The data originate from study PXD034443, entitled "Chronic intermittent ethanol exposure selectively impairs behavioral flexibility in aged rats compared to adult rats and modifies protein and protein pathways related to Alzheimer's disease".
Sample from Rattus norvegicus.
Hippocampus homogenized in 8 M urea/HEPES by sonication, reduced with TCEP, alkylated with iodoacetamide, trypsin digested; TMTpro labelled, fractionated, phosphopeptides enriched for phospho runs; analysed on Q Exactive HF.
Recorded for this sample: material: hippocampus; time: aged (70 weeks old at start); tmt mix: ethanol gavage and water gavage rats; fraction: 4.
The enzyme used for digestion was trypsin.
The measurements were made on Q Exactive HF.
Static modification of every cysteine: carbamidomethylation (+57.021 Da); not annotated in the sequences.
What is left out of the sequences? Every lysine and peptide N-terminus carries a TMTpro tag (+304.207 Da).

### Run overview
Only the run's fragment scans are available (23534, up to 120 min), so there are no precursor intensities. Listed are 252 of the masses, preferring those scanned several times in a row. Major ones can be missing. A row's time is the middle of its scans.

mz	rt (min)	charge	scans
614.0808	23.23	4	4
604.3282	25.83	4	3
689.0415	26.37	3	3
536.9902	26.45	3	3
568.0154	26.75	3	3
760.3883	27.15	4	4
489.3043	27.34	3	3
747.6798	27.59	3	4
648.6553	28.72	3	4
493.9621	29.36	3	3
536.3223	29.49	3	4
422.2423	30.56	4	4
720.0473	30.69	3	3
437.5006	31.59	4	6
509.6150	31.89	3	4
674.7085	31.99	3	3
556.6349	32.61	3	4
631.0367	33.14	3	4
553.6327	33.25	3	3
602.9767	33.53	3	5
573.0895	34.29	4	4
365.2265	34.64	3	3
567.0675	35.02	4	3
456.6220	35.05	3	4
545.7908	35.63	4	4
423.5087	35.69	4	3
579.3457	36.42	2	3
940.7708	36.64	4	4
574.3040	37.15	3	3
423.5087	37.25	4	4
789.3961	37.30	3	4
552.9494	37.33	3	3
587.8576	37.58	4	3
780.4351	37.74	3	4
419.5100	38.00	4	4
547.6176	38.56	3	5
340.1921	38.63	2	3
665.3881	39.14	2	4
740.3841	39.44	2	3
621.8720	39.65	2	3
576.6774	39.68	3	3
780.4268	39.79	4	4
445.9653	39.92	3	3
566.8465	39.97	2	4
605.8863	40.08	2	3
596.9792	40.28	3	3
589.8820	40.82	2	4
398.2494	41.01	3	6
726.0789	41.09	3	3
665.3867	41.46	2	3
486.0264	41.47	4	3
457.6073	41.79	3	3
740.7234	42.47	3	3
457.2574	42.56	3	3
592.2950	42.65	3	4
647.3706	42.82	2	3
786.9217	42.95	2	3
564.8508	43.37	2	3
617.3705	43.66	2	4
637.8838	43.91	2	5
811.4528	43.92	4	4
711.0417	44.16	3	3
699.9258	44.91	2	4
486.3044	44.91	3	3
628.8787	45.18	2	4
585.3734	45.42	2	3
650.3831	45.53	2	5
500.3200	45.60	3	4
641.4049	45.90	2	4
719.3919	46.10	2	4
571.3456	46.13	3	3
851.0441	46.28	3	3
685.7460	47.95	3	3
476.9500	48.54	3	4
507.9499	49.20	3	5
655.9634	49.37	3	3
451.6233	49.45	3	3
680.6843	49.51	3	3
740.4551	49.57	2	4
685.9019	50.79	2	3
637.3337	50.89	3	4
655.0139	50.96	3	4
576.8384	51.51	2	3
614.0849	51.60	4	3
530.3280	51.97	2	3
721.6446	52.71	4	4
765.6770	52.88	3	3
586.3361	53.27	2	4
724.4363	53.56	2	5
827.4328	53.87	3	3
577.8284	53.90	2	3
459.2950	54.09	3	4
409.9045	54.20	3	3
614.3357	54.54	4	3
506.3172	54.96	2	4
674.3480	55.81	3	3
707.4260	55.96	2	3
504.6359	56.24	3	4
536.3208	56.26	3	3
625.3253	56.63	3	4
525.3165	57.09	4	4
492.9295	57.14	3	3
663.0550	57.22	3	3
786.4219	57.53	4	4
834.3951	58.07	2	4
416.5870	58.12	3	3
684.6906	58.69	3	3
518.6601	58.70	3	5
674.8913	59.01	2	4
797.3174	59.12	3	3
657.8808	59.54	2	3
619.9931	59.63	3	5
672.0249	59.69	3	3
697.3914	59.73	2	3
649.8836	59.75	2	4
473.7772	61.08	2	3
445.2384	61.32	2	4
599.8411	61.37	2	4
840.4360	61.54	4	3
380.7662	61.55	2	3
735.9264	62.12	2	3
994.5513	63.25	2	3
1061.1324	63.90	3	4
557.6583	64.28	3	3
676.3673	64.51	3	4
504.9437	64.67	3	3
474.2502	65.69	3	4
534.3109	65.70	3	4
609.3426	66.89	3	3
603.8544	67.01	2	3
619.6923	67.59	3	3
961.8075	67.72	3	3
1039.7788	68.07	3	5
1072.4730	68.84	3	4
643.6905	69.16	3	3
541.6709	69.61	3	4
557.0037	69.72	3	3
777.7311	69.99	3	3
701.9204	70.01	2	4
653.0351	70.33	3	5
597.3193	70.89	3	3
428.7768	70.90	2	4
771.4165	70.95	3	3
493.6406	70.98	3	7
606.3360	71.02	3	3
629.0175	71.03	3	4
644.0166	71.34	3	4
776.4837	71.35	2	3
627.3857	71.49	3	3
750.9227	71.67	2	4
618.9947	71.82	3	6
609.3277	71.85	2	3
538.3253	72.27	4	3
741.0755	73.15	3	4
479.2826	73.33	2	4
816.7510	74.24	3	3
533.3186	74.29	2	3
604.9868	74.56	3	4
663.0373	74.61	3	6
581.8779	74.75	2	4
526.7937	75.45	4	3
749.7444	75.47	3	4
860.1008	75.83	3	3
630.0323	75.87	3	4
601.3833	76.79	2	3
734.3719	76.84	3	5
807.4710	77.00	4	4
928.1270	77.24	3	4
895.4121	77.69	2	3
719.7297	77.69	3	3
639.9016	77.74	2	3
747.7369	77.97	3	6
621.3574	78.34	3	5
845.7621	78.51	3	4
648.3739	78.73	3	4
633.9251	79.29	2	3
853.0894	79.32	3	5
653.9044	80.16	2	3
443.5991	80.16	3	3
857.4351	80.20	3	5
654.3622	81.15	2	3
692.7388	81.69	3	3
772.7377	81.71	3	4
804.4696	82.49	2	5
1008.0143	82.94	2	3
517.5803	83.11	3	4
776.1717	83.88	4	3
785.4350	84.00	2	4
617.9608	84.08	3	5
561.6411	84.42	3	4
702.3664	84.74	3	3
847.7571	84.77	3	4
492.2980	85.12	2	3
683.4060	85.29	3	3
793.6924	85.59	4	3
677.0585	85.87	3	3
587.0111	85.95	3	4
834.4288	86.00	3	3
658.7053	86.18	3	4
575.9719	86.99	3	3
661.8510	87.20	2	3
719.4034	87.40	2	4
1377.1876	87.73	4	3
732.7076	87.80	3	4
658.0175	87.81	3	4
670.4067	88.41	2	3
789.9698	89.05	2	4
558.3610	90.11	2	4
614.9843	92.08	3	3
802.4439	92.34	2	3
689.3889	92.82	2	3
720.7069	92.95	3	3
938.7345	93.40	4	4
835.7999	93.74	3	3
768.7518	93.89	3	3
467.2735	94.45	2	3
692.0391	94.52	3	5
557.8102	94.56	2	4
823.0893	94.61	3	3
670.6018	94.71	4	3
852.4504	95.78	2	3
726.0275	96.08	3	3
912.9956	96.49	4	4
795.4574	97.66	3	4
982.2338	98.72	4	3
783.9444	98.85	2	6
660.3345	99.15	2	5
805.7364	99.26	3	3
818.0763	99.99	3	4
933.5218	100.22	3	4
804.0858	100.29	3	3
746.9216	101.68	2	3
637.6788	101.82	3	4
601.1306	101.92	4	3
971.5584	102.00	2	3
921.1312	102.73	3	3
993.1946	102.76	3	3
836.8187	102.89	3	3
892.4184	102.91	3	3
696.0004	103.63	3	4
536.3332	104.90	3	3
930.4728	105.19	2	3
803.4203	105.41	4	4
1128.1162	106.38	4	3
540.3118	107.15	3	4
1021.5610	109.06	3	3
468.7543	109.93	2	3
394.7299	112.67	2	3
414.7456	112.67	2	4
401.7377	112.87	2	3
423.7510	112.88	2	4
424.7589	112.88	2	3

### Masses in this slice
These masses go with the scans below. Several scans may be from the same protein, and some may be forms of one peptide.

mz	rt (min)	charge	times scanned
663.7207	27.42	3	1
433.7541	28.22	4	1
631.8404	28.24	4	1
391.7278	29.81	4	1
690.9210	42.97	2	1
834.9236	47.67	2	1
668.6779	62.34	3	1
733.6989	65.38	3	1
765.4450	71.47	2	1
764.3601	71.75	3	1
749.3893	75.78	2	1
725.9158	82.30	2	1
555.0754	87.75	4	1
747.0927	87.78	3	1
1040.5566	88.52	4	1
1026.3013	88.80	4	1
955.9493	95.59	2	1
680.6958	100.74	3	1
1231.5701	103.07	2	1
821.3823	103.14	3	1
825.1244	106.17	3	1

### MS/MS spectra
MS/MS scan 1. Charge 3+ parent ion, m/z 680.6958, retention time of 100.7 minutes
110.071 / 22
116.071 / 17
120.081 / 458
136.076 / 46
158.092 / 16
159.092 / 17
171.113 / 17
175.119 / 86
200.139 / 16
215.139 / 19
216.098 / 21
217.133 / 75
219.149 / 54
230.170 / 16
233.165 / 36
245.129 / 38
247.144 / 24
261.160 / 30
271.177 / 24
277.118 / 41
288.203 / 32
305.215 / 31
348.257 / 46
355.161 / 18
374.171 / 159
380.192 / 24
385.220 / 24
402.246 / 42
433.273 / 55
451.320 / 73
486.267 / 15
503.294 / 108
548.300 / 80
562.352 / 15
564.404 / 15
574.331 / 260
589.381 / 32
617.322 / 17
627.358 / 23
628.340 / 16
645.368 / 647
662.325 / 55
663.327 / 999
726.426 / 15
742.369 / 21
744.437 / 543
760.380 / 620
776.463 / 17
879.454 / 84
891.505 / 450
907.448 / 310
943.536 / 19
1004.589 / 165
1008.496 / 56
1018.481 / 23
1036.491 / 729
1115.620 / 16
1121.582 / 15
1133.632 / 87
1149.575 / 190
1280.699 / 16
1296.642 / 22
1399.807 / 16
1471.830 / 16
Rank 1: QDDPFELFVAATNIR
Assignment confidence: 99%
Not ruled out: none
Source protein: RNA cytidine acetyltransferase (Nat10, A6HNS0)
Fragment assignments:
175.12  y1 +R
288.20  y2 +I
402.25  y3 +N
503.29  y4 +T
574.33  y5 +A
645.37  y6 +A
744.44  y7 +V
891.51  y8 +F
1004.59  y9 +L
1133.63  y10 +E
1280.70  y11 +F
433.27  b1 +Q
548.30  b2 +D
663.33  b3 +D
760.38  b4 +P
907.45  b5 +F
1036.49  b6 +E
1149.58  b7 +L
1296.64  b8 +F
158.09  y1-NH3
271.18  y2-NH3
385.22  y3-NH3
486.27  y4-NH3
627.36  y6-H2O
628.34  y6-NH3
726.43  y7-H2O
1115.62  y10-H2O
742.37  b4-H2O
1018.48  b6-H2O
879.45  a5
1008.50  a6
1121.58  a7
171.11  internal-VA
216.10  internal-TN
217.13  internal-PF-CO
219.15  internal-FV-CO
233.17  internal-LF-CO
245.13  internal-PF
247.14  internal-FV
261.16  internal-LF
277.12  internal-FE
374.17  internal-PFE
120.08  Imm-F
305.22  tag ion

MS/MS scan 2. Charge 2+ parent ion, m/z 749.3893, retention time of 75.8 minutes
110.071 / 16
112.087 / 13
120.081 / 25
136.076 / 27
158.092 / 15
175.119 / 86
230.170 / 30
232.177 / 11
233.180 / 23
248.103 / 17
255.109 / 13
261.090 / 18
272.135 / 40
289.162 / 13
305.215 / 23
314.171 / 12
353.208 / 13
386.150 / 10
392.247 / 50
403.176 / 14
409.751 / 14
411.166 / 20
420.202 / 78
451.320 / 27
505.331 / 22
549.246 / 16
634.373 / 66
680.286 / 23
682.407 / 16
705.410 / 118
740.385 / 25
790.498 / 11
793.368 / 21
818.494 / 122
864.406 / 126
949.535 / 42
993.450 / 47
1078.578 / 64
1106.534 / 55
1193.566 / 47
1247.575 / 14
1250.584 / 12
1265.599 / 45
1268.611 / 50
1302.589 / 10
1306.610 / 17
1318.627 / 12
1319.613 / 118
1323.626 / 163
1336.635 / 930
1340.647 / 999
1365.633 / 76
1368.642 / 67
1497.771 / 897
Rank 1: SIEALMEMNR
Assignment confidence: 99%
Not ruled out: none
Source protein: Disks large homolog 3 (Dlg3, Q62936)
Fragment assignments:
175.12  y1 +R
289.16  y2 +N
420.20  y3 +M
549.25  y4 +E
680.29  y5 +M
793.37  y6 +L
864.41  y7 +A
993.45  y8 +E
1106.53  y9 +I
392.25  b1 +S
505.33  b2 +I
634.37  b3 +E
705.41  b4 +A
818.49  b5 +L
949.54  b6 +M
1078.58  b7 +E
158.09  y1-NH3
272.14  y2-NH3
403.18  y3-NH3
790.50  a5
740.39  precursor-H2O^2
1497.77  precursor
314.17  internal-IEA
112.09  Imm-R-NH3
305.22  tag ion

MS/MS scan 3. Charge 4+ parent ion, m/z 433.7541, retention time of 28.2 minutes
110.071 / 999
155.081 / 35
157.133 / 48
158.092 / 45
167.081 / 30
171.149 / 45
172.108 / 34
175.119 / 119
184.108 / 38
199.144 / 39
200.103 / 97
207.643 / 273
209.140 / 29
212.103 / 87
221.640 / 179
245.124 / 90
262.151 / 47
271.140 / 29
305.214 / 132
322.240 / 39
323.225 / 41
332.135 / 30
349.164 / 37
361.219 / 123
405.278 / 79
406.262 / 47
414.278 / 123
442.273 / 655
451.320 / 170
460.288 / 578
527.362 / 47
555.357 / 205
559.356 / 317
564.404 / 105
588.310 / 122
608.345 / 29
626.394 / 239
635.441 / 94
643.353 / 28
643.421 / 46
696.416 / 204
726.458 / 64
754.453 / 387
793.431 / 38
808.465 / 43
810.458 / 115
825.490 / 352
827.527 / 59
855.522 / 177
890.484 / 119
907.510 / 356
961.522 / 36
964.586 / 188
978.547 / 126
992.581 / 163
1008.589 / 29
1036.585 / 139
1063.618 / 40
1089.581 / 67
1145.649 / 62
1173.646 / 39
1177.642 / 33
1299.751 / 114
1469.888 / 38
Rank 1: HLAQAPNHVVVSR
Assignment confidence: 99%
Not ruled out: none
Source protein: Serotransferrin (Tf, P12346)
Fragment assignments:
175.12  y1 +R
262.15  y2 +S
361.22  y3 +V
460.29  y4 +V
559.36  y5 +V
696.42  y6 +H
810.46  y7 +N
907.51  y8 +P
978.55  y9 +A
1177.64  y11 +AQ
442.27  b1 +H
221.64  b1^2
555.36  b2 +L
626.39  b3 +A
754.45  b4 +Q
825.49  b5 +A
1036.59  b7 +PN
1173.65  b8 +H
158.09  y1-NH3
245.12  y2-NH3
172.11  y3-H2O^2
793.43  y7-NH3
890.48  y8-NH3
961.52  y9-NH3
1089.58  y10-NH3
808.47  b5-NH3
414.28  a1
527.36  a2
726.46  a4
1008.59  a7
1145.65  a8
171.15  internal-VV-CO
184.11  internal-PN-CO
199.14  internal-VV
200.10  internal-AQ
212.10  internal-PN
271.14  internal-AQA
349.16  internal-PNH
110.07  Imm-H
305.21  tag ion

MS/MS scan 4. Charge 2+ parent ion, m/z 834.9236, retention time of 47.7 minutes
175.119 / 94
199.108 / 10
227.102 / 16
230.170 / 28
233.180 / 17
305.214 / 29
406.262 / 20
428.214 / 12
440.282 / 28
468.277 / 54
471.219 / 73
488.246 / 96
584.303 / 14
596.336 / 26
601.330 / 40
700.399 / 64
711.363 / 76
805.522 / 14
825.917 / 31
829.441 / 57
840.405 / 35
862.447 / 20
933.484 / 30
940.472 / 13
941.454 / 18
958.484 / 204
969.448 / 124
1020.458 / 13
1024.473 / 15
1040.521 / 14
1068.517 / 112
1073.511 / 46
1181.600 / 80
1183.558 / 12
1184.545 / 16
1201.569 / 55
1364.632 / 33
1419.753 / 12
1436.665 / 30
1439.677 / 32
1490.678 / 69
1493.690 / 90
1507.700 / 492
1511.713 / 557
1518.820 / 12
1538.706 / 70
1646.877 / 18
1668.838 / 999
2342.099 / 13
Rank 1: YQDEEVLPSER
Assignment confidence: 99%
Not ruled out: none
Source protein: Disks large homolog 1 (Dlg1, Q62696)
Fragment assignments:
175.12  y1 +R
488.25  y4 +PSE
601.33  y5 +L
700.40  y6 +V
829.44  y7 +E
958.48  y8 +E
1073.51  y9 +D
1201.57  y10 +Q
468.28  b1 +Y
596.34  b2 +Q
711.36  b3 +D
840.41  b4 +E
969.45  b5 +E
1068.52  b6 +V
1181.60  b7 +L
471.22  y4-NH3
584.30  y5-NH3
940.47  y8-H2O
941.45  y8-NH3
1183.56  y10-H2O
1184.55  y10-NH3
440.28  a1
1040.52  a6
825.92  precursor-H2O^2
1668.84  precursor
305.21  tag ion

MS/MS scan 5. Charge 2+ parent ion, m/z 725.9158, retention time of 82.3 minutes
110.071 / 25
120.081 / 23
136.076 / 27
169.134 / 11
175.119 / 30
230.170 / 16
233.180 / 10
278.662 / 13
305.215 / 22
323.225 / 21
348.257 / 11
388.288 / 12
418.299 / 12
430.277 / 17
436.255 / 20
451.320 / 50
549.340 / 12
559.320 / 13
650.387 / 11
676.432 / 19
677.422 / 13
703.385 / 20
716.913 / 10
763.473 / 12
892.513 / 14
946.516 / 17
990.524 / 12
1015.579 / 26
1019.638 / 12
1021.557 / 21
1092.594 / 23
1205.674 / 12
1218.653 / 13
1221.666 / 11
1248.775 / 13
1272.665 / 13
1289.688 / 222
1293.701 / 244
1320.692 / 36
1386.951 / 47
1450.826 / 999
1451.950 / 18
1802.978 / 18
Rank 1: MITIEEALAR
Assignment confidence: 90%
Not ruled out: none
Source protein: SAM and SH3 domain containing 1 (Sash1, A0A8I6GLI1)
Fragment assignments:
175.12  y1 +R
430.28  y4 +ALA
559.32  y5 +E
1015.58  y9
436.26  b1 +M
549.34  b2 +I
650.39  b3 +T
763.47  b4 +I
892.51  b5 +E
1021.56  b6 +E
1092.59  b7 +A
1205.67  b8 +L
716.91  precursor-H2O^2
1450.83  precursor
305.22  tag ion

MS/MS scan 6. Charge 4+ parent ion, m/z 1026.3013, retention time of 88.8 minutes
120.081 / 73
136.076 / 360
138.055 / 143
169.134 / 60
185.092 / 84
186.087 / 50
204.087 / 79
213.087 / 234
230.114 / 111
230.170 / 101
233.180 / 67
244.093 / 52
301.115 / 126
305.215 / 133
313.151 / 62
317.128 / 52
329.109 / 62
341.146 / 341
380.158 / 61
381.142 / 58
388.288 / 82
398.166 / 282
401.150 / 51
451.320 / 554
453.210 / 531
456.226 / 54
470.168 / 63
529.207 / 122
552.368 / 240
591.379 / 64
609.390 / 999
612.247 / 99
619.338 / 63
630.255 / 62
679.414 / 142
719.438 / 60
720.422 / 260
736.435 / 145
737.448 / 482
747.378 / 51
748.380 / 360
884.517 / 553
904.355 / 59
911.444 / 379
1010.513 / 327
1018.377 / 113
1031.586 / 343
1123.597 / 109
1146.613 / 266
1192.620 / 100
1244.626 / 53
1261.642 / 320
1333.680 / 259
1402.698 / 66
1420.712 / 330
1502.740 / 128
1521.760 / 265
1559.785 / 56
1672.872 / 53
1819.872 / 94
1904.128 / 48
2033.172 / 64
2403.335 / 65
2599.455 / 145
Rank 1: GQEEYVLSYEPVNQQEVNYTRPVIILGPMK
Assignment confidence: 90%
Not ruled out: none
Source protein: Disks large homolog 1 (Dlg1, Q62696)
Fragment assignments:
451.32  y1 +K
679.41  y3 +PM
736.44  y4 +G
619.34  b3 +GQE
748.38  b4 +E
911.44  b5 +Y
1010.51  b6 +V
1123.60  b7 +L
1502.74  b10 +SYE
1192.62  b8-H2O
136.08  Imm-Y
305.22  tag ion

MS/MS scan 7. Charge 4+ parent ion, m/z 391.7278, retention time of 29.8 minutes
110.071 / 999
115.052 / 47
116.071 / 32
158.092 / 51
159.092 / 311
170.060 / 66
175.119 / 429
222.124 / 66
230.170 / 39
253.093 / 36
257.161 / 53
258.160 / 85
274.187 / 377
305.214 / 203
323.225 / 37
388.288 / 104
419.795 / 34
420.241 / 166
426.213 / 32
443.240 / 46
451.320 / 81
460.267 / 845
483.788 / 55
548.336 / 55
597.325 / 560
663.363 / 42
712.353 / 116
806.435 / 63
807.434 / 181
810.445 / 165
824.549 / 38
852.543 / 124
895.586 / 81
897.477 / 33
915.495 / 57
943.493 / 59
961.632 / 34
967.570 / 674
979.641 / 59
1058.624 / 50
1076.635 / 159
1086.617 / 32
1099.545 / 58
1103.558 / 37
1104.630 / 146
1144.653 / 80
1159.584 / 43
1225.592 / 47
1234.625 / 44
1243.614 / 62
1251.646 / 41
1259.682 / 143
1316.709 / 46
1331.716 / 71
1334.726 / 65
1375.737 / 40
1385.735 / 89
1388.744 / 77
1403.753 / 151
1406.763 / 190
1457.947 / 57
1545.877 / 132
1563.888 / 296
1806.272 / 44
Rank 1: DKDHWVR
Assignment confidence: 99%
Not ruled out: none
Source protein: Protein-lysine N-trimethyltransferase SMYD5 (Smyd5, D3ZII8)
Fragment assignments:
175.12  y1 +R
274.19  y2 +V
460.27  y3 +W
597.33  y4 +H
712.35  y5 +D
1144.65  y6 +K
420.24  b1 +D
852.54  b2 +K
967.57  b3 +D
1104.63  b4 +H
158.09  y1-NH3
257.16  y2-NH3
443.24  y3-NH3
222.12  y3-NH3^2
1086.62  b4-H2O
824.55  a2
1076.64  a4
1563.89  precursor
253.09  internal-DH
548.34  internal-KD
110.07  Imm-H
159.09  Imm-W
305.21  tag ion

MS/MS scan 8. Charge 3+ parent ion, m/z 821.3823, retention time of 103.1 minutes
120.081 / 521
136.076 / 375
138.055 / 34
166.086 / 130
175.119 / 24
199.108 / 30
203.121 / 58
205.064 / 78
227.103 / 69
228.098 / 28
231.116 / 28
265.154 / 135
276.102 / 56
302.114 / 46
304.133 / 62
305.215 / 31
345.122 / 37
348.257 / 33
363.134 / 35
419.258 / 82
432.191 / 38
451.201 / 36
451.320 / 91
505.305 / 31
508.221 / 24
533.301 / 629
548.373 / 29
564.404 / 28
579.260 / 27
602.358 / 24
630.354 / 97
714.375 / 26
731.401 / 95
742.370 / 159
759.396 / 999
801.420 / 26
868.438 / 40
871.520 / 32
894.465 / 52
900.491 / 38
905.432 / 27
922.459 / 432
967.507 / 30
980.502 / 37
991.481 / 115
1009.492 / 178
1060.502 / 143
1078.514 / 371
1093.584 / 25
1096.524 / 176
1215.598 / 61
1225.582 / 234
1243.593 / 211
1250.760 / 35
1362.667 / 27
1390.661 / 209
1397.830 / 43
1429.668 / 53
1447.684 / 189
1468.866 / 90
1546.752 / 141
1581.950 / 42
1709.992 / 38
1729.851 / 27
Rank 1: NNPEYSSFFGVM[+15.9949]GASSAMVF
Assignment confidence: 60%
Not ruled out: NNPEYSSFFGVMGASSAM[+15.9949]VF (confidence 35%)
Source protein: V-type proton ATPase 16 kDa proteolipid subunit c (Atp6v0c, P63081)
Fragment assignments (best match):
166.09  y1 +F
265.15  y2 +V
419.26  b1 +N
533.30  b2 +N
630.35  b3 +P
759.40  b4 +E
922.46  b5 +Y
1009.49  b6 +S
1096.52  b7 +S
1243.59  b8 +F
1390.66  b9 +F
1447.68  b10 +G
1546.75  b11 +V
742.37  b4-NH3
905.43  b5-NH3
991.48  b6-H2O
1078.51  b7-H2O
1225.58  b8-H2O
1429.67  b10-H2O
505.31  a2
602.36  a3
731.40  a4
894.47  a5
1215.60  a8
1362.67  a9
199.11  internal-PE-CO
203.12  internal-MV-CO
205.06  internal-M[+15.9949]G
227.10  internal-PE
231.12  internal-MV
276.10  internal-M[+15.9949]GA
304.13  internal-GVM[+15.9949]
363.13  internal-M[+15.9949]GAS
451.20  internal-FGVM[+15.9949]
120.08  Imm-F
136.08  Imm-Y
305.22  tag ion

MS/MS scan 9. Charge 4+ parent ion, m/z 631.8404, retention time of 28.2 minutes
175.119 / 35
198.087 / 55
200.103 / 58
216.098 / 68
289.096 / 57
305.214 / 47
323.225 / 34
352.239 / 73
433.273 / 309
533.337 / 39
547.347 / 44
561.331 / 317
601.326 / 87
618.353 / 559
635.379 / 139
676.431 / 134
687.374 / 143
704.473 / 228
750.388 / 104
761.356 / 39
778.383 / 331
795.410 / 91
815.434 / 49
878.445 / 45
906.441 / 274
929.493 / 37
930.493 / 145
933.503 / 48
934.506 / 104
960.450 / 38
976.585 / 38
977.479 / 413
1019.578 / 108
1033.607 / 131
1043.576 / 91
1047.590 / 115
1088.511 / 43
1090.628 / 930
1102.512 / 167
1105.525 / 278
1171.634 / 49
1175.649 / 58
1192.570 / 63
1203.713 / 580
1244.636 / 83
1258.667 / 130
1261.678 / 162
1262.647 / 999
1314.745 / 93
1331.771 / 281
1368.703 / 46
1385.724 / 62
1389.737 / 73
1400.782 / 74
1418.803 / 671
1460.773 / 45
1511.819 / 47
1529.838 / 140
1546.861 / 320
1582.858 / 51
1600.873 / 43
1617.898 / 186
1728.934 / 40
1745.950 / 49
Rank 1: QQGCQAQSQLGGGSRPQK selected as M+1
Assignment confidence: 99%
Not ruled out: none
Source protein: DNA-binding protein SMUBP-2 (Ighmbp2, Q9EQN5)
Fragment assignments:
676.43  y3 +PQK
976.59  y6 +GSR
1033.61  y7 +G
1090.63  y8 +G
1203.71  y9 +L
1331.77  y10 +Q
1418.80  y11 +S
1546.86  y12 +Q
1617.90  y13 +A
1745.95  y14 +Q
433.27  b1 +Q
561.33  b2 +Q
618.35  b3 +G
778.38  b4 +C
906.44  b5 +Q
977.48  b6 +A
1192.57  b8 +QS
1314.75  y10-NH3
1400.78  y11-H2O
1529.84  y12-NH3
1600.87  y13-NH3
1728.93  y14-NH3
601.33  b3-NH3
761.36  b4-NH3
960.45  b6-NH3
1088.51  b7-NH3
533.34  a2
750.39  a4
878.45  a5
198.09  internal-QS-H2O
200.10  internal-QA
216.10  internal-QS
289.10  internal-CQ
305.21  tag ion

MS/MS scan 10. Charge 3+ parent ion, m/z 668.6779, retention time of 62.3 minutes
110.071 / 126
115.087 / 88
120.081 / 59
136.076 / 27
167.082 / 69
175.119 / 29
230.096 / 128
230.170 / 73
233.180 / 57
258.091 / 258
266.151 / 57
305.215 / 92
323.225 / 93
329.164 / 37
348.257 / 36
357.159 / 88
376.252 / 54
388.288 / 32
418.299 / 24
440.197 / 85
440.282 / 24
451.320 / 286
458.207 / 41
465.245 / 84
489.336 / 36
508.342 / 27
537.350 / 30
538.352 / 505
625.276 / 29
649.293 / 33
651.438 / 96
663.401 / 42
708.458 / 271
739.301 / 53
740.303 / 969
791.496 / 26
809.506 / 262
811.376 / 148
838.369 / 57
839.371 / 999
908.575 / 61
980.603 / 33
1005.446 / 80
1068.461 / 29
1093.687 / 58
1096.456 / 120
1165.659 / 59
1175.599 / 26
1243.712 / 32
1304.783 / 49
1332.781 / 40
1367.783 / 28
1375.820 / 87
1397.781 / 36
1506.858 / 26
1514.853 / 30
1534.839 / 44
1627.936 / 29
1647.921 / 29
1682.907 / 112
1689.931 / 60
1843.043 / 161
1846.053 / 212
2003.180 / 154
Rank 1: CCDVPCVTGLSK
Assignment confidence: 99%
Not ruled out: none
Source protein: SAM and SH3 domain containing 1 (Sash1, A0A8I6GLI1)
Fragment assignments:
451.32  y1 +K
538.35  y2 +S
651.44  y3 +L
708.46  y4 +G
809.51  y5 +T
908.58  y6 +V
1165.66  y8 +PC
465.25  b1 +C
625.28  b2 +C
740.30  b3 +D
839.37  b4 +V
1096.46  b6 +PC
791.50  y5-H2O
811.38  a4
1068.46  a6
230.10  internal-PC-CO
258.09  internal-PC
357.16  internal-VPC
458.21  internal-PCVT
305.22  tag ion

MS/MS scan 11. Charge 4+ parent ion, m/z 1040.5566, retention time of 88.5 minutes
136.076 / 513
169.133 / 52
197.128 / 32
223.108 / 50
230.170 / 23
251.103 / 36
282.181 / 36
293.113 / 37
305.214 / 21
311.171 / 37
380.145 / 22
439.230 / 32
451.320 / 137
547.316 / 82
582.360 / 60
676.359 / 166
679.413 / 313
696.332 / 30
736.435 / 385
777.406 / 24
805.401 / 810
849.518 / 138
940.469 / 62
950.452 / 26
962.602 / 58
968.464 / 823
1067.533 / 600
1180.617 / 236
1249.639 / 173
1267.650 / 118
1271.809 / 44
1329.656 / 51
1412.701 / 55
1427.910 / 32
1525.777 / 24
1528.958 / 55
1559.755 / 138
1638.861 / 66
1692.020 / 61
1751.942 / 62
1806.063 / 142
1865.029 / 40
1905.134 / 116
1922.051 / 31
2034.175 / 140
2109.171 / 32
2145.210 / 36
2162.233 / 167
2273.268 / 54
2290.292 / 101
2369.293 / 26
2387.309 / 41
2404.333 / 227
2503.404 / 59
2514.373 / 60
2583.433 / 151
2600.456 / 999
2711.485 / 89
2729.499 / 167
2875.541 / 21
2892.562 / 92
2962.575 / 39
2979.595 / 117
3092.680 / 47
Against scan 6, the neutral mass is about 57.02 Da heavier. Shared peaks include that scan's y1, y3 and y4. Shifted by that mass: scan 6's b3 to 676.36 (b4 here), b4 to 805.40 (b5 here), b5 to 968.46 (b6 here), b6 to 1067.53 (b7 here), b7 to 1180.62 (b8 here).
Rank 1: GGQEEYVLSYEPVNQQEVNYTRPVIILGPMK
Assignment confidence: 99%
Not ruled out: none
Source protein: Disks large homolog 1 (Dlg1, Q62696)
Fragment assignments:
451.32  y1 +K
582.36  y2 +M
679.41  y3 +P
736.44  y4 +G
849.52  y5 +L
962.60  y6 +I
1271.81  y9 +PVI
1427.91  y10 +R
1528.96  y11 +T
1692.02  y12 +Y
1806.06  y13 +N
1905.13  y14 +V
2034.18  y15 +E
2162.23  y16 +Q
2290.29  y17 +Q
2404.33  y18 +N
2503.40  y19 +V
2600.46  y20 +P
2729.50  y21 +E
2892.56  y22 +Y
2979.60  y23 +S
3092.68  y24 +L
547.32  b3 +GGQ
676.36  b4 +E
805.40  b5 +E
968.46  b6 +Y
1067.53  b7 +V
1180.62  b8 +L
1267.65  b9 +S
1559.76  b11 +YE
2145.21  y16-NH3
2273.27  y17-NH3
2387.31  y18-NH3
2583.43  y20-NH3
2711.49  y21-H2O
2875.54  y22-NH3
2962.58  y23-NH3
950.45  b6-H2O
1249.64  b9-H2O
1412.70  b10-H2O
777.41  a5
940.47  a6
169.13  internal-PV-CO
197.13  internal-PV
223.11  internal-SY-CO
251.10  internal-SY
293.11  internal-EY
311.17  internal-PVN
380.15  internal-SYE
439.23  internal-PVNQ
696.33  internal-PVNQQE
136.08  Imm-Y
305.21  tag ion

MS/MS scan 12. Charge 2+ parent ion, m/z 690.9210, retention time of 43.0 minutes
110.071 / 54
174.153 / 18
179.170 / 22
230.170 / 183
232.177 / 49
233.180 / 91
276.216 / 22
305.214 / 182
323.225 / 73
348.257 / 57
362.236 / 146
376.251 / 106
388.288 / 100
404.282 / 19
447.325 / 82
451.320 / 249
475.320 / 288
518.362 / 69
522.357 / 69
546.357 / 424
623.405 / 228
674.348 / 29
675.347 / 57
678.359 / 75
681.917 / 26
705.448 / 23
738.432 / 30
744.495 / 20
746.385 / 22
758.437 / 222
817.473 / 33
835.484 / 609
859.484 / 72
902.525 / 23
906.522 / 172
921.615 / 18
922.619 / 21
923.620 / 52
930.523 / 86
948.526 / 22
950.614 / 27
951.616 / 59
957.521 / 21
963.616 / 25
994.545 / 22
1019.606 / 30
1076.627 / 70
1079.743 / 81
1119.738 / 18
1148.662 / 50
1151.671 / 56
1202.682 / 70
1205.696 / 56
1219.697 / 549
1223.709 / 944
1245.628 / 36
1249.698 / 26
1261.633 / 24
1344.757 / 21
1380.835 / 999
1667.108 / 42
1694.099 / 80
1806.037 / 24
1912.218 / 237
Rank 1: GLAPDTAK
Assignment confidence: 99%
Not ruled out: none
Source protein: SAM and SH3 domain containing 1 (Sash1, A0A8I6GLI1)
Fragment assignments:
451.32  y1 +K
522.36  y2 +A
623.41  y3 +T
738.43  y4 +D
835.48  y5 +P
906.52  y6 +A
1019.61  y7 +L
362.24  b1 +G
475.32  b2 +L
546.36  b3 +A
758.44  b5 +PD
859.48  b6 +T
930.52  b7 +A
817.47  y5-H2O
447.33  a2
518.36  a3
902.53  a7
681.92  precursor-H2O^2
1380.84  precursor
305.21  tag ion

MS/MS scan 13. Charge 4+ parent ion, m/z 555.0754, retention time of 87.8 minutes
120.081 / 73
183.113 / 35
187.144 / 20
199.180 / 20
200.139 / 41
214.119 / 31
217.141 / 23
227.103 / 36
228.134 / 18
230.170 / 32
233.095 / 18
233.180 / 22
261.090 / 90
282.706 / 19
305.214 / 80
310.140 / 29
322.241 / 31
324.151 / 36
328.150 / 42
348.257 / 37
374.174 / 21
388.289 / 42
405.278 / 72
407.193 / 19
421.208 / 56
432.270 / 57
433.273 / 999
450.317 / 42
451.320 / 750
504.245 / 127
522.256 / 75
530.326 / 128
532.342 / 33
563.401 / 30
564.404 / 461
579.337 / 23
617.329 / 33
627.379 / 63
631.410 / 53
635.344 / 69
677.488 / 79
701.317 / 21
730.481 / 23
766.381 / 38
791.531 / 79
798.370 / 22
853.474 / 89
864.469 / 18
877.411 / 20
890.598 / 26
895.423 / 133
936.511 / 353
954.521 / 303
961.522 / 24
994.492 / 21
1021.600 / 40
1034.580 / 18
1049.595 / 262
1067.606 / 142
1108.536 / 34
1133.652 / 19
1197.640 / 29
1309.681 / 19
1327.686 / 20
Rank 1: QPPPETIMEVNLLK
Assignment confidence: 99%
Not ruled out: none
Source protein: Disks large homolog 3 (Dlg3, Q62936)
Fragment assignments:
451.32  y1 +K
564.40  y2 +L
282.71  y2^2
677.49  y3 +L
791.53  y4 +N
890.60  y5 +V
433.27  b1 +Q
530.33  b2 +P
627.38  b3 +P
853.47  b5 +PE
954.52  b6 +T
1067.61  b7 +I
1327.69  b9 +ME
1133.65  y7-NH3
936.51  b6-H2O
1049.60  b7-H2O
1309.68  b9-H2O
405.28  a1
200.14  internal-NL-CO
214.12  internal-VN
227.10  internal-PE
228.13  internal-NL
233.10  internal-ME-CO
261.09  internal-ME
310.14  internal-PET-H2O
328.15  internal-PET
374.17  internal-IME
421.21  internal-PPPE
522.26  internal-PPPET
635.34  internal-PPPETI
701.32  internal-PETIME
305.21  tag ion

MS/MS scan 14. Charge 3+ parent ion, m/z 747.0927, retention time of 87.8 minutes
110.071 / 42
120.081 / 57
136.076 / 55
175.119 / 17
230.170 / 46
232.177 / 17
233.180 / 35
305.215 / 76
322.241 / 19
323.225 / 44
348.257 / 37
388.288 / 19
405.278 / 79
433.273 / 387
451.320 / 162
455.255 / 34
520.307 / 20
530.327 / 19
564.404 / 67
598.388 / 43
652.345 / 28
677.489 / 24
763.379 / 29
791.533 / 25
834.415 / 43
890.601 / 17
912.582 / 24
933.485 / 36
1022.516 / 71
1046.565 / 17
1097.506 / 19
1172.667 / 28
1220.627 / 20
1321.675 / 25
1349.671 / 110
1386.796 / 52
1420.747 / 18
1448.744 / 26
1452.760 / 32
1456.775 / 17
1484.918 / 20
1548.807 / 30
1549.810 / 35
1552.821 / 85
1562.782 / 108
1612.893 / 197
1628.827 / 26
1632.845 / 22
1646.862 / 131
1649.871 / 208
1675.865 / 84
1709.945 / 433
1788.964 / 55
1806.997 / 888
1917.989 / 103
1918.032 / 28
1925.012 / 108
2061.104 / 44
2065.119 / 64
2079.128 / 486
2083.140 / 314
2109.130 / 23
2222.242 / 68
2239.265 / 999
Relative to scan 13, the neutral mass is about 21.98 Da heavier. Recurring here: that scan's b1, b2, y1, y2, y3, y4 and y5. Shifted by that mass: scan 13's b9 to 1349.67.
Rank 1: QPPPETIMEVNLLK plus a sodium ion in place of a proton (+21.982 Da), site not determined
Assignment confidence: 90%
Not ruled out: none
Source protein: Disks large homolog 3 (Dlg3, Q62936)
Fragment assignments:
451.32  y1 +K
564.40  y2 +L
677.49  y3 +L
791.53  y4 +N
890.60  y5 +V
1172.67  y7 +ME[+21.9819]
1386.80  y9 +TI
1612.89  y11 +PE
1709.95  y12 +P
1807.00  y13 +P
433.27  b1 +Q
530.33  b2 +P
1349.67  b9
1448.74  b10 +V
1562.78  b11 +N
1675.87  b12 +L
1788.96  b13 +L
405.28  a1
1321.68  a9
1420.75  a10
2239.27  precursor
305.22  tag ion

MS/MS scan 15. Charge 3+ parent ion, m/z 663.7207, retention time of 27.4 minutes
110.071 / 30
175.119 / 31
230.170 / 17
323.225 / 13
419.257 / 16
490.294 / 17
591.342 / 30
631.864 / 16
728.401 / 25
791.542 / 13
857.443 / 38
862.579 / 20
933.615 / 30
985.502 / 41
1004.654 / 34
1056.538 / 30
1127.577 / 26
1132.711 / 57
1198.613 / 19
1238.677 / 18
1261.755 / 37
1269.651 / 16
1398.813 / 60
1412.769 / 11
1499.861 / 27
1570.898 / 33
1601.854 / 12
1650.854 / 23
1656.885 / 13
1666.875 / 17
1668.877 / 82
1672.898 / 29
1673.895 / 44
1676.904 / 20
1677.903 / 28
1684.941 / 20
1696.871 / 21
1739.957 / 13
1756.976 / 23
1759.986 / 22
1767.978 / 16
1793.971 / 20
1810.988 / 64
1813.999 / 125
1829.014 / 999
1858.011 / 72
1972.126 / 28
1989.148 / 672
Rank 1: NATHEQAAAALKR
Assignment confidence: 99%
Not ruled out: none
Source protein: Disks large homolog 3 (Dlg3, Q62936)
Fragment assignments:
175.12  y1 +R
791.54  y4 +ALK
862.58  y5 +A
933.62  y6 +A
1004.65  y7 +A
1132.71  y8 +Q
1261.76  y9 +E
1398.81  y10 +H
1499.86  y11 +T
1570.90  y12 +A
419.26  b1 +N
490.29  b2 +A
591.34  b3 +T
728.40  b4 +H
857.44  b5 +E
985.50  b6 +Q
1056.54  b7 +A
1127.58  b8 +A
1198.61  b9 +A
1269.65  b10 +A
1989.15  precursor
110.07  Imm-H

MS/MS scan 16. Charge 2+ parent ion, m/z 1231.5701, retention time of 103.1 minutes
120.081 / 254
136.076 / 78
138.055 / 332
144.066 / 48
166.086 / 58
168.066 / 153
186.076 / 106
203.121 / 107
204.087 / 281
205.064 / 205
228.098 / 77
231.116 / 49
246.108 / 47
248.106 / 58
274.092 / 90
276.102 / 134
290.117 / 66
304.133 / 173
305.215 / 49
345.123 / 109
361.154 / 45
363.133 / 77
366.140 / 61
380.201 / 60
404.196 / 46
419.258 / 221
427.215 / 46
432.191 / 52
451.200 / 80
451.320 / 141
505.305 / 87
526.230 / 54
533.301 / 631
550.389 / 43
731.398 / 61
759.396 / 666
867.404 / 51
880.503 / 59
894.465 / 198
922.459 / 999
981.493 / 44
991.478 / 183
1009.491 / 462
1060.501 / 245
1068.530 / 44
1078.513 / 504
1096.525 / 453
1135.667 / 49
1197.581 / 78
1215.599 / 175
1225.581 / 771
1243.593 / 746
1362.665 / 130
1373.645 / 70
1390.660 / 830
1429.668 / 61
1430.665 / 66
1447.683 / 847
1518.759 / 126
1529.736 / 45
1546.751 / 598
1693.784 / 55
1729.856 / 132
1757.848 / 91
Rank 1: NNPEYSSFFGVM[+15.9949]GASSAMVF
Assignment confidence: 75%
Not ruled out: NNPEYSSFFGVMGASSAM[+15.9949]VF (confidence 20%)
Source protein: V-type proton ATPase 16 kDa proteolipid subunit c (Atp6v0c, P63081)
Fragment assignments (best match):
166.09  y1 +F
419.26  b1 +N
533.30  b2 +N
759.40  b4 +PE
922.46  b5 +Y
1009.49  b6 +S
1096.53  b7 +S
1243.59  b8 +F
1390.66  b9 +F
1447.68  b10 +G
1546.75  b11 +V
1693.78  b12 +M[+15.9949]
991.48  b6-H2O
1078.51  b7-H2O
1225.58  b8-H2O
1373.65  b9-NH3
1429.67  b10-H2O
1430.67  b10-NH3
1529.74  b11-NH3
1757.85  b14-CH4SO
505.31  a2
731.40  a4
894.47  a5
981.49  a6
1068.53  a7
1215.60  a8
1362.67  a9
1518.76  a11
203.12  internal-MV-CO
205.06  internal-M[+15.9949]G
228.10  internal-ASS-H2O
231.12  internal-MV
246.11  internal-ASS
276.10  internal-M[+15.9949]GA
290.12  internal-SAM
304.13  internal-GVM[+15.9949]
361.15  internal-GVM[+15.9949]G
363.13  internal-M[+15.9949]GAS
451.20  internal-FGVM[+15.9949]
120.08  Imm-F
136.08  Imm-Y
305.22  tag ion

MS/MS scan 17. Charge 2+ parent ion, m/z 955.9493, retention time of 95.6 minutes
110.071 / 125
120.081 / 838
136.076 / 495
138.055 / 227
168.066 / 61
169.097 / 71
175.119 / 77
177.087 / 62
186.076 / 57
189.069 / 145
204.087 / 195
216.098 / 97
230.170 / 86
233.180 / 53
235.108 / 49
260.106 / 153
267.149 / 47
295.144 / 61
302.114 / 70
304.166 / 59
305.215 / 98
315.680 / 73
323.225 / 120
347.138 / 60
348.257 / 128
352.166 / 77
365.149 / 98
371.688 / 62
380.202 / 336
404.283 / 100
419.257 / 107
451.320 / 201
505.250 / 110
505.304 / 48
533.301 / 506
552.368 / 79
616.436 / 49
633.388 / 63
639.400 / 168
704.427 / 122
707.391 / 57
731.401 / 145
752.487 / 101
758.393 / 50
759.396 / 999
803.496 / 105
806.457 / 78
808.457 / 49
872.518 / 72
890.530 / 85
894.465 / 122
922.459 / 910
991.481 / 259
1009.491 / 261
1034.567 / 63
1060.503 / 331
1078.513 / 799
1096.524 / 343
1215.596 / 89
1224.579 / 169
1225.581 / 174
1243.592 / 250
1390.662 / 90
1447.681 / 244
Rank 1: NNPEYSSFFGVMGAS
Assignment confidence: 99%
Not ruled out: none
Source protein: V-type proton ATPase 16 kDa proteolipid subunit c (Atp6v0c, P63081)
Fragment assignments:
177.09  y2 +AS
365.15  y4 +MG
419.26  b1 +N
533.30  b2 +N
759.40  b4 +PE
922.46  b5 +Y
1009.49  b6 +S
1096.52  b7 +S
1243.59  b8 +F
1390.66  b9 +F
1447.68  b10 +G
216.10  y3-H2O
347.14  y4-H2O
991.48  b6-H2O
1078.51  b7-H2O
1225.58  b8-H2O
505.30  a2
731.40  a4
894.47  a5
1215.60  a8
189.07  internal-MG
235.11  internal-SF
260.11  internal-MGA
267.15  internal-FF-CO
295.14  internal-FF
304.17  internal-FGV
352.17  internal-FFG
120.08  Imm-F
136.08  Imm-Y
305.22  tag ion

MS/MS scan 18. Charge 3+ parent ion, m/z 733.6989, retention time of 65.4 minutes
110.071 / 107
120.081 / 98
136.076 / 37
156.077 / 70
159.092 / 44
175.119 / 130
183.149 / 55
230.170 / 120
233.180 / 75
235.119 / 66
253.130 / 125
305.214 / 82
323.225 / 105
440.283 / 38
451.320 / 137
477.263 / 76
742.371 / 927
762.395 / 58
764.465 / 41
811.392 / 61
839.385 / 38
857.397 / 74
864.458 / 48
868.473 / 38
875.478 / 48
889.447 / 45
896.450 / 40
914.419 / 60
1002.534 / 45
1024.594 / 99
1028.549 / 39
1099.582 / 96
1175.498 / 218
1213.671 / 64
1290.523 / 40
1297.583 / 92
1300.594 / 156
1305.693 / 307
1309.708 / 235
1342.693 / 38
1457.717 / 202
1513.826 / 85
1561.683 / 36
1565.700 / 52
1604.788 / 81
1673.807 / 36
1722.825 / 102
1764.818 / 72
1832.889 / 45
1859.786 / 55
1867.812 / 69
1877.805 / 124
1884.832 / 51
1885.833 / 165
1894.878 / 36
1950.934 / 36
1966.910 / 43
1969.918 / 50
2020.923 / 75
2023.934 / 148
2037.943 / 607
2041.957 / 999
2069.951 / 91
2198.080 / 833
Rank 1: GDKDCTGN[+0.9840]FCLFR
Assignment confidence: 99%
Not ruled out: none
Source protein: Serotransferrin (Tf, P12346)
Fragment assignments:
175.12  y1 +R
742.37  y5
857.40  y6 +N[+0.9840]
914.42  y7 +G
1175.50  y9 +CT
1290.52  y10 +D
1722.83  y11 +K
477.26  b2 +GD
1024.59  b4 +KD
1342.69  b7 +CTG
1457.72  b8 +N[+0.9840]
1604.79  b9 +F
1764.82  b10 +C
120.08  Imm-F
305.21  tag ion

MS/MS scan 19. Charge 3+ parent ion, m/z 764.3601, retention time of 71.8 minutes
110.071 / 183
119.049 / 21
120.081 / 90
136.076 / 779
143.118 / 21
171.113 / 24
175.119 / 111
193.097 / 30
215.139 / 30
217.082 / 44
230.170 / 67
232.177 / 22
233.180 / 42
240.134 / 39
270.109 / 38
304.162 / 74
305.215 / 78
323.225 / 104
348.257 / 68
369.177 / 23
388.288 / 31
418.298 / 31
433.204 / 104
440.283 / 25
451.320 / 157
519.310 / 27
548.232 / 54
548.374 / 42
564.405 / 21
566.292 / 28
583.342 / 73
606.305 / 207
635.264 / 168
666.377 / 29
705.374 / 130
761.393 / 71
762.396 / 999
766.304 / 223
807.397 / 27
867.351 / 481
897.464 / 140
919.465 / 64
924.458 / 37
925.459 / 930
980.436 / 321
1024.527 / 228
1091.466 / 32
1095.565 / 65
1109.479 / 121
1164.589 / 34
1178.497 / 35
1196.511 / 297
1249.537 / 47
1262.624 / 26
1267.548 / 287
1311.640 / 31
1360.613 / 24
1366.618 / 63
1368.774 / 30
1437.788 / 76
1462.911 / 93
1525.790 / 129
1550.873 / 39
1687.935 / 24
Rank 1: GEDVGYVASEITMSDEER
Assignment confidence: 99%
Not ruled out: none
Source protein: SAM and SH3 domain containing 1 (Sash1, A0A8I6GLI1)
Fragment assignments:
175.12  y1 +R
304.16  y2 +E
433.20  y3 +E
548.23  y4 +D
635.26  y5 +S
766.30  y6 +M
867.35  y7 +T
980.44  y8 +I
1109.48  y9 +E
1196.51  y10 +S
1267.55  y11 +A
1366.62  y12 +V
606.31  b3 +GED
705.37  b4 +V
762.40  b5 +G
925.46  b6 +Y
1024.53  b7 +V
1095.57  b8 +A
1311.64  b10 +SE
1091.47  y9-H2O
1178.50  y10-H2O
1249.54  y11-H2O
1164.59  b9-H2O
897.46  a6
143.12  internal-VA-CO
171.11  internal-VA
215.14  internal-IT
217.08  internal-SE
136.08  Imm-Y
305.22  tag ion

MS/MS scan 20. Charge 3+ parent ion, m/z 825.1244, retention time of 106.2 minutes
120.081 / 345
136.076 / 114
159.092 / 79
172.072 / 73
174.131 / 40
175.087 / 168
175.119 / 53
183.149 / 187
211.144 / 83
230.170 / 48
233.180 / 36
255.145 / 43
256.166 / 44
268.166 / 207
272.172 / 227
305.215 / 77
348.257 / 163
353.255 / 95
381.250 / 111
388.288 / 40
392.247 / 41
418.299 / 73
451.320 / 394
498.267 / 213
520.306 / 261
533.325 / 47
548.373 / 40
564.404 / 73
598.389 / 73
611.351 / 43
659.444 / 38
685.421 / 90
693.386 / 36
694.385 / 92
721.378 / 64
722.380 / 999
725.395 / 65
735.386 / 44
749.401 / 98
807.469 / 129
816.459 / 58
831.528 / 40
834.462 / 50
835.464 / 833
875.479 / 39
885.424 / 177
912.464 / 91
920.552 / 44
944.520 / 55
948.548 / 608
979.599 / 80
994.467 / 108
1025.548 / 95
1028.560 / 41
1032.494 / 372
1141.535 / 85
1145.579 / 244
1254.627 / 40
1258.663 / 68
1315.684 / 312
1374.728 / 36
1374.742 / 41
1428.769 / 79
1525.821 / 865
Rank 1: SAGW[+15.9949]IIPIGLLFCNLPEPR
Assignment confidence: 90%
Not ruled out: none
Source protein: Serotransferrin (Tf, P12346)
Fragment assignments:
175.12  y1 +R
272.17  y2 +P
498.27  y4 +PE
611.35  y5 +L
725.40  y6 +N
885.42  y7 +C
1032.49  y8 +F
1145.58  y9 +L
1258.66  y10 +L
1315.68  y11 +G
1428.77  y12 +I
1525.82  y13 +P
392.25  b1 +S
520.31  b3 +AG
722.38  b4 +W[+15.9949]
835.46  b5 +I
948.55  b6 +I
255.15  y2-NH3
694.39  a4
807.47  a5
920.55  a6
183.15  internal-IP-CO
211.14  internal-IP
268.17  internal-PIG
381.25  internal-IPIG
120.08  Imm-F
159.09  Imm-W
305.22  tag ion

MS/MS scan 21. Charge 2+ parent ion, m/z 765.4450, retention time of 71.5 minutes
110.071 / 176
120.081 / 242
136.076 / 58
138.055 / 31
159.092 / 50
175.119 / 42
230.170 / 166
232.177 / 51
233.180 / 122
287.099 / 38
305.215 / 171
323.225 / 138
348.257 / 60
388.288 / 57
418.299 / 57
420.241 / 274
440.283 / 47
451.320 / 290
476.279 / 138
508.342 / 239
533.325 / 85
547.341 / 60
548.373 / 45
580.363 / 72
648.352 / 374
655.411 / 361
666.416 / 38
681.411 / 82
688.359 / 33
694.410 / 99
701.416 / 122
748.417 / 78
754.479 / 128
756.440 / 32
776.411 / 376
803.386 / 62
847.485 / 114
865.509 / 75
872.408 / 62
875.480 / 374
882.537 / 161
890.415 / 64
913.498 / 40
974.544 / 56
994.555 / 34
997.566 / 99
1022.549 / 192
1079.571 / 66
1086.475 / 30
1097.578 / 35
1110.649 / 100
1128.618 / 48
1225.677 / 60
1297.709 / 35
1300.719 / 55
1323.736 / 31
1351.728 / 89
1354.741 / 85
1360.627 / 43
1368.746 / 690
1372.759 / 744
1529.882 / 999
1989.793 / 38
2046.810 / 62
Rank 1: DIDQVFGK
Assignment confidence: 99%
Not ruled out: none
Source protein: DNA-binding protein SMUBP-2 (Ighmbp2, Q9EQN5)
Fragment assignments:
451.32  y1 +K
508.34  y2 +G
655.41  y3 +F
754.48  y4 +V
882.54  y5 +Q
997.57  y6 +D
1110.65  y7 +I
420.24  b1 +D
533.33  b2 +I
648.35  b3 +D
776.41  b4 +Q
875.48  b5 +V
1022.55  b6 +F
1079.57  b7 +G
865.51  y5-NH3
748.42  a4
847.49  a5
994.56  a6
756.44  precursor-H2O^2
1529.88  precursor
120.08  Imm-F
305.22  tag ion

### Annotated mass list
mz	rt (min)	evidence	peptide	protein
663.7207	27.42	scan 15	NATHEQAAAALKR	Dlg3
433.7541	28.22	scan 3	HLAQAPNHVVVSR	Tf
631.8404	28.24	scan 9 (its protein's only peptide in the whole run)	QQGCQAQSQLGGGSRPQK selected as M+1	Ighmbp2 (rests on one peptide)
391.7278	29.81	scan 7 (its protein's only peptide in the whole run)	DKDHWVR	Smyd5 (rests on one peptide)
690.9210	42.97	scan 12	GLAPDTAK	Sash1
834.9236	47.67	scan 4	YQDEEVLPSER	Dlg1
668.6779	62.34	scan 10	CCDVPCVTGLSK	Sash1
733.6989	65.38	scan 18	GDKDCTGN[+0.9840]FCLFR	Tf
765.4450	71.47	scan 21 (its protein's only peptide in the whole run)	DIDQVFGK	Ighmbp2 (rests on one peptide)
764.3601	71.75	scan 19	GEDVGYVASEITMSDEER	Sash1
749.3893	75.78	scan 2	SIEALMEMNR	Dlg3
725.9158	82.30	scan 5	MITIEEALAR	Sash1
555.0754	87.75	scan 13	QPPPETIMEVNLLK	Dlg3
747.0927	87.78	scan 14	QPPPETIMEVNLLK and a sodium ion in place of a proton (+21.982 Da), position not fixed by the fragments	Dlg3
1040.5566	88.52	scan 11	GGQEEYVLSYEPVNQQEVNYTRPVIILGPMK	Dlg1
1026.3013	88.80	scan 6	GQEEYVLSYEPVNQQEVNYTRPVIILGPMK	Dlg1
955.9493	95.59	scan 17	NNPEYSSFFGVMGAS	Atp6v0c
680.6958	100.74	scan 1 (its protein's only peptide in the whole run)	QDDPFELFVAATNIR	Nat10 (rests on one peptide)
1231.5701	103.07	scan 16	NNPEYSSFFGVM[+15.9949]GASSAMVF (site uncertain)	Atp6v0c
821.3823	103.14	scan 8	NNPEYSSFFGVM[+15.9949]GASSAMVF (site uncertain)	Atp6v0c
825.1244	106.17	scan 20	SAGW[+15.9949]IIPIGLLFCNLPEPR	Tf

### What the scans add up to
- Scans 2, 13, 14 and 15: 3 peptides of Disks large homolog 3 (Dlg3, Q62936). These scans cover residues 236-249, 460-472 and 779-788 of its 849 residues.
- Scans 3, 18 and 20: 3 peptides of Serotransferrin (Tf, P12346). These scans cover residues 144-162, 597-609 and 630-642 of its 698 residues.
- Scans 4, 6 and 11: 3 peptides of Disks large homolog 1 (Dlg1, Q62696). These scans cover residues 110-120 and 701-731 of its 911 residues.
- Scans 5, 10, 12 and 19: 4 peptides of SAM and SH3 domain containing 1 (Sash1, A0A8I6GLI1). These scans cover residues 169-186, 197-206 and 948-967 of its 1397 residues.
- Scans 8, 16 and 17: 2 peptides of V-type proton ATPase 16 kDa proteolipid subunit c (Atp6v0c, P63081). These scans cover residues 6-25 of its 155 residues.
- Scans 9 and 21: 2 peptides of DNA-binding protein SMUBP-2 (Ighmbp2, Q9EQN5). These scans cover residues 298-305 and 836-853 of its 988 residues.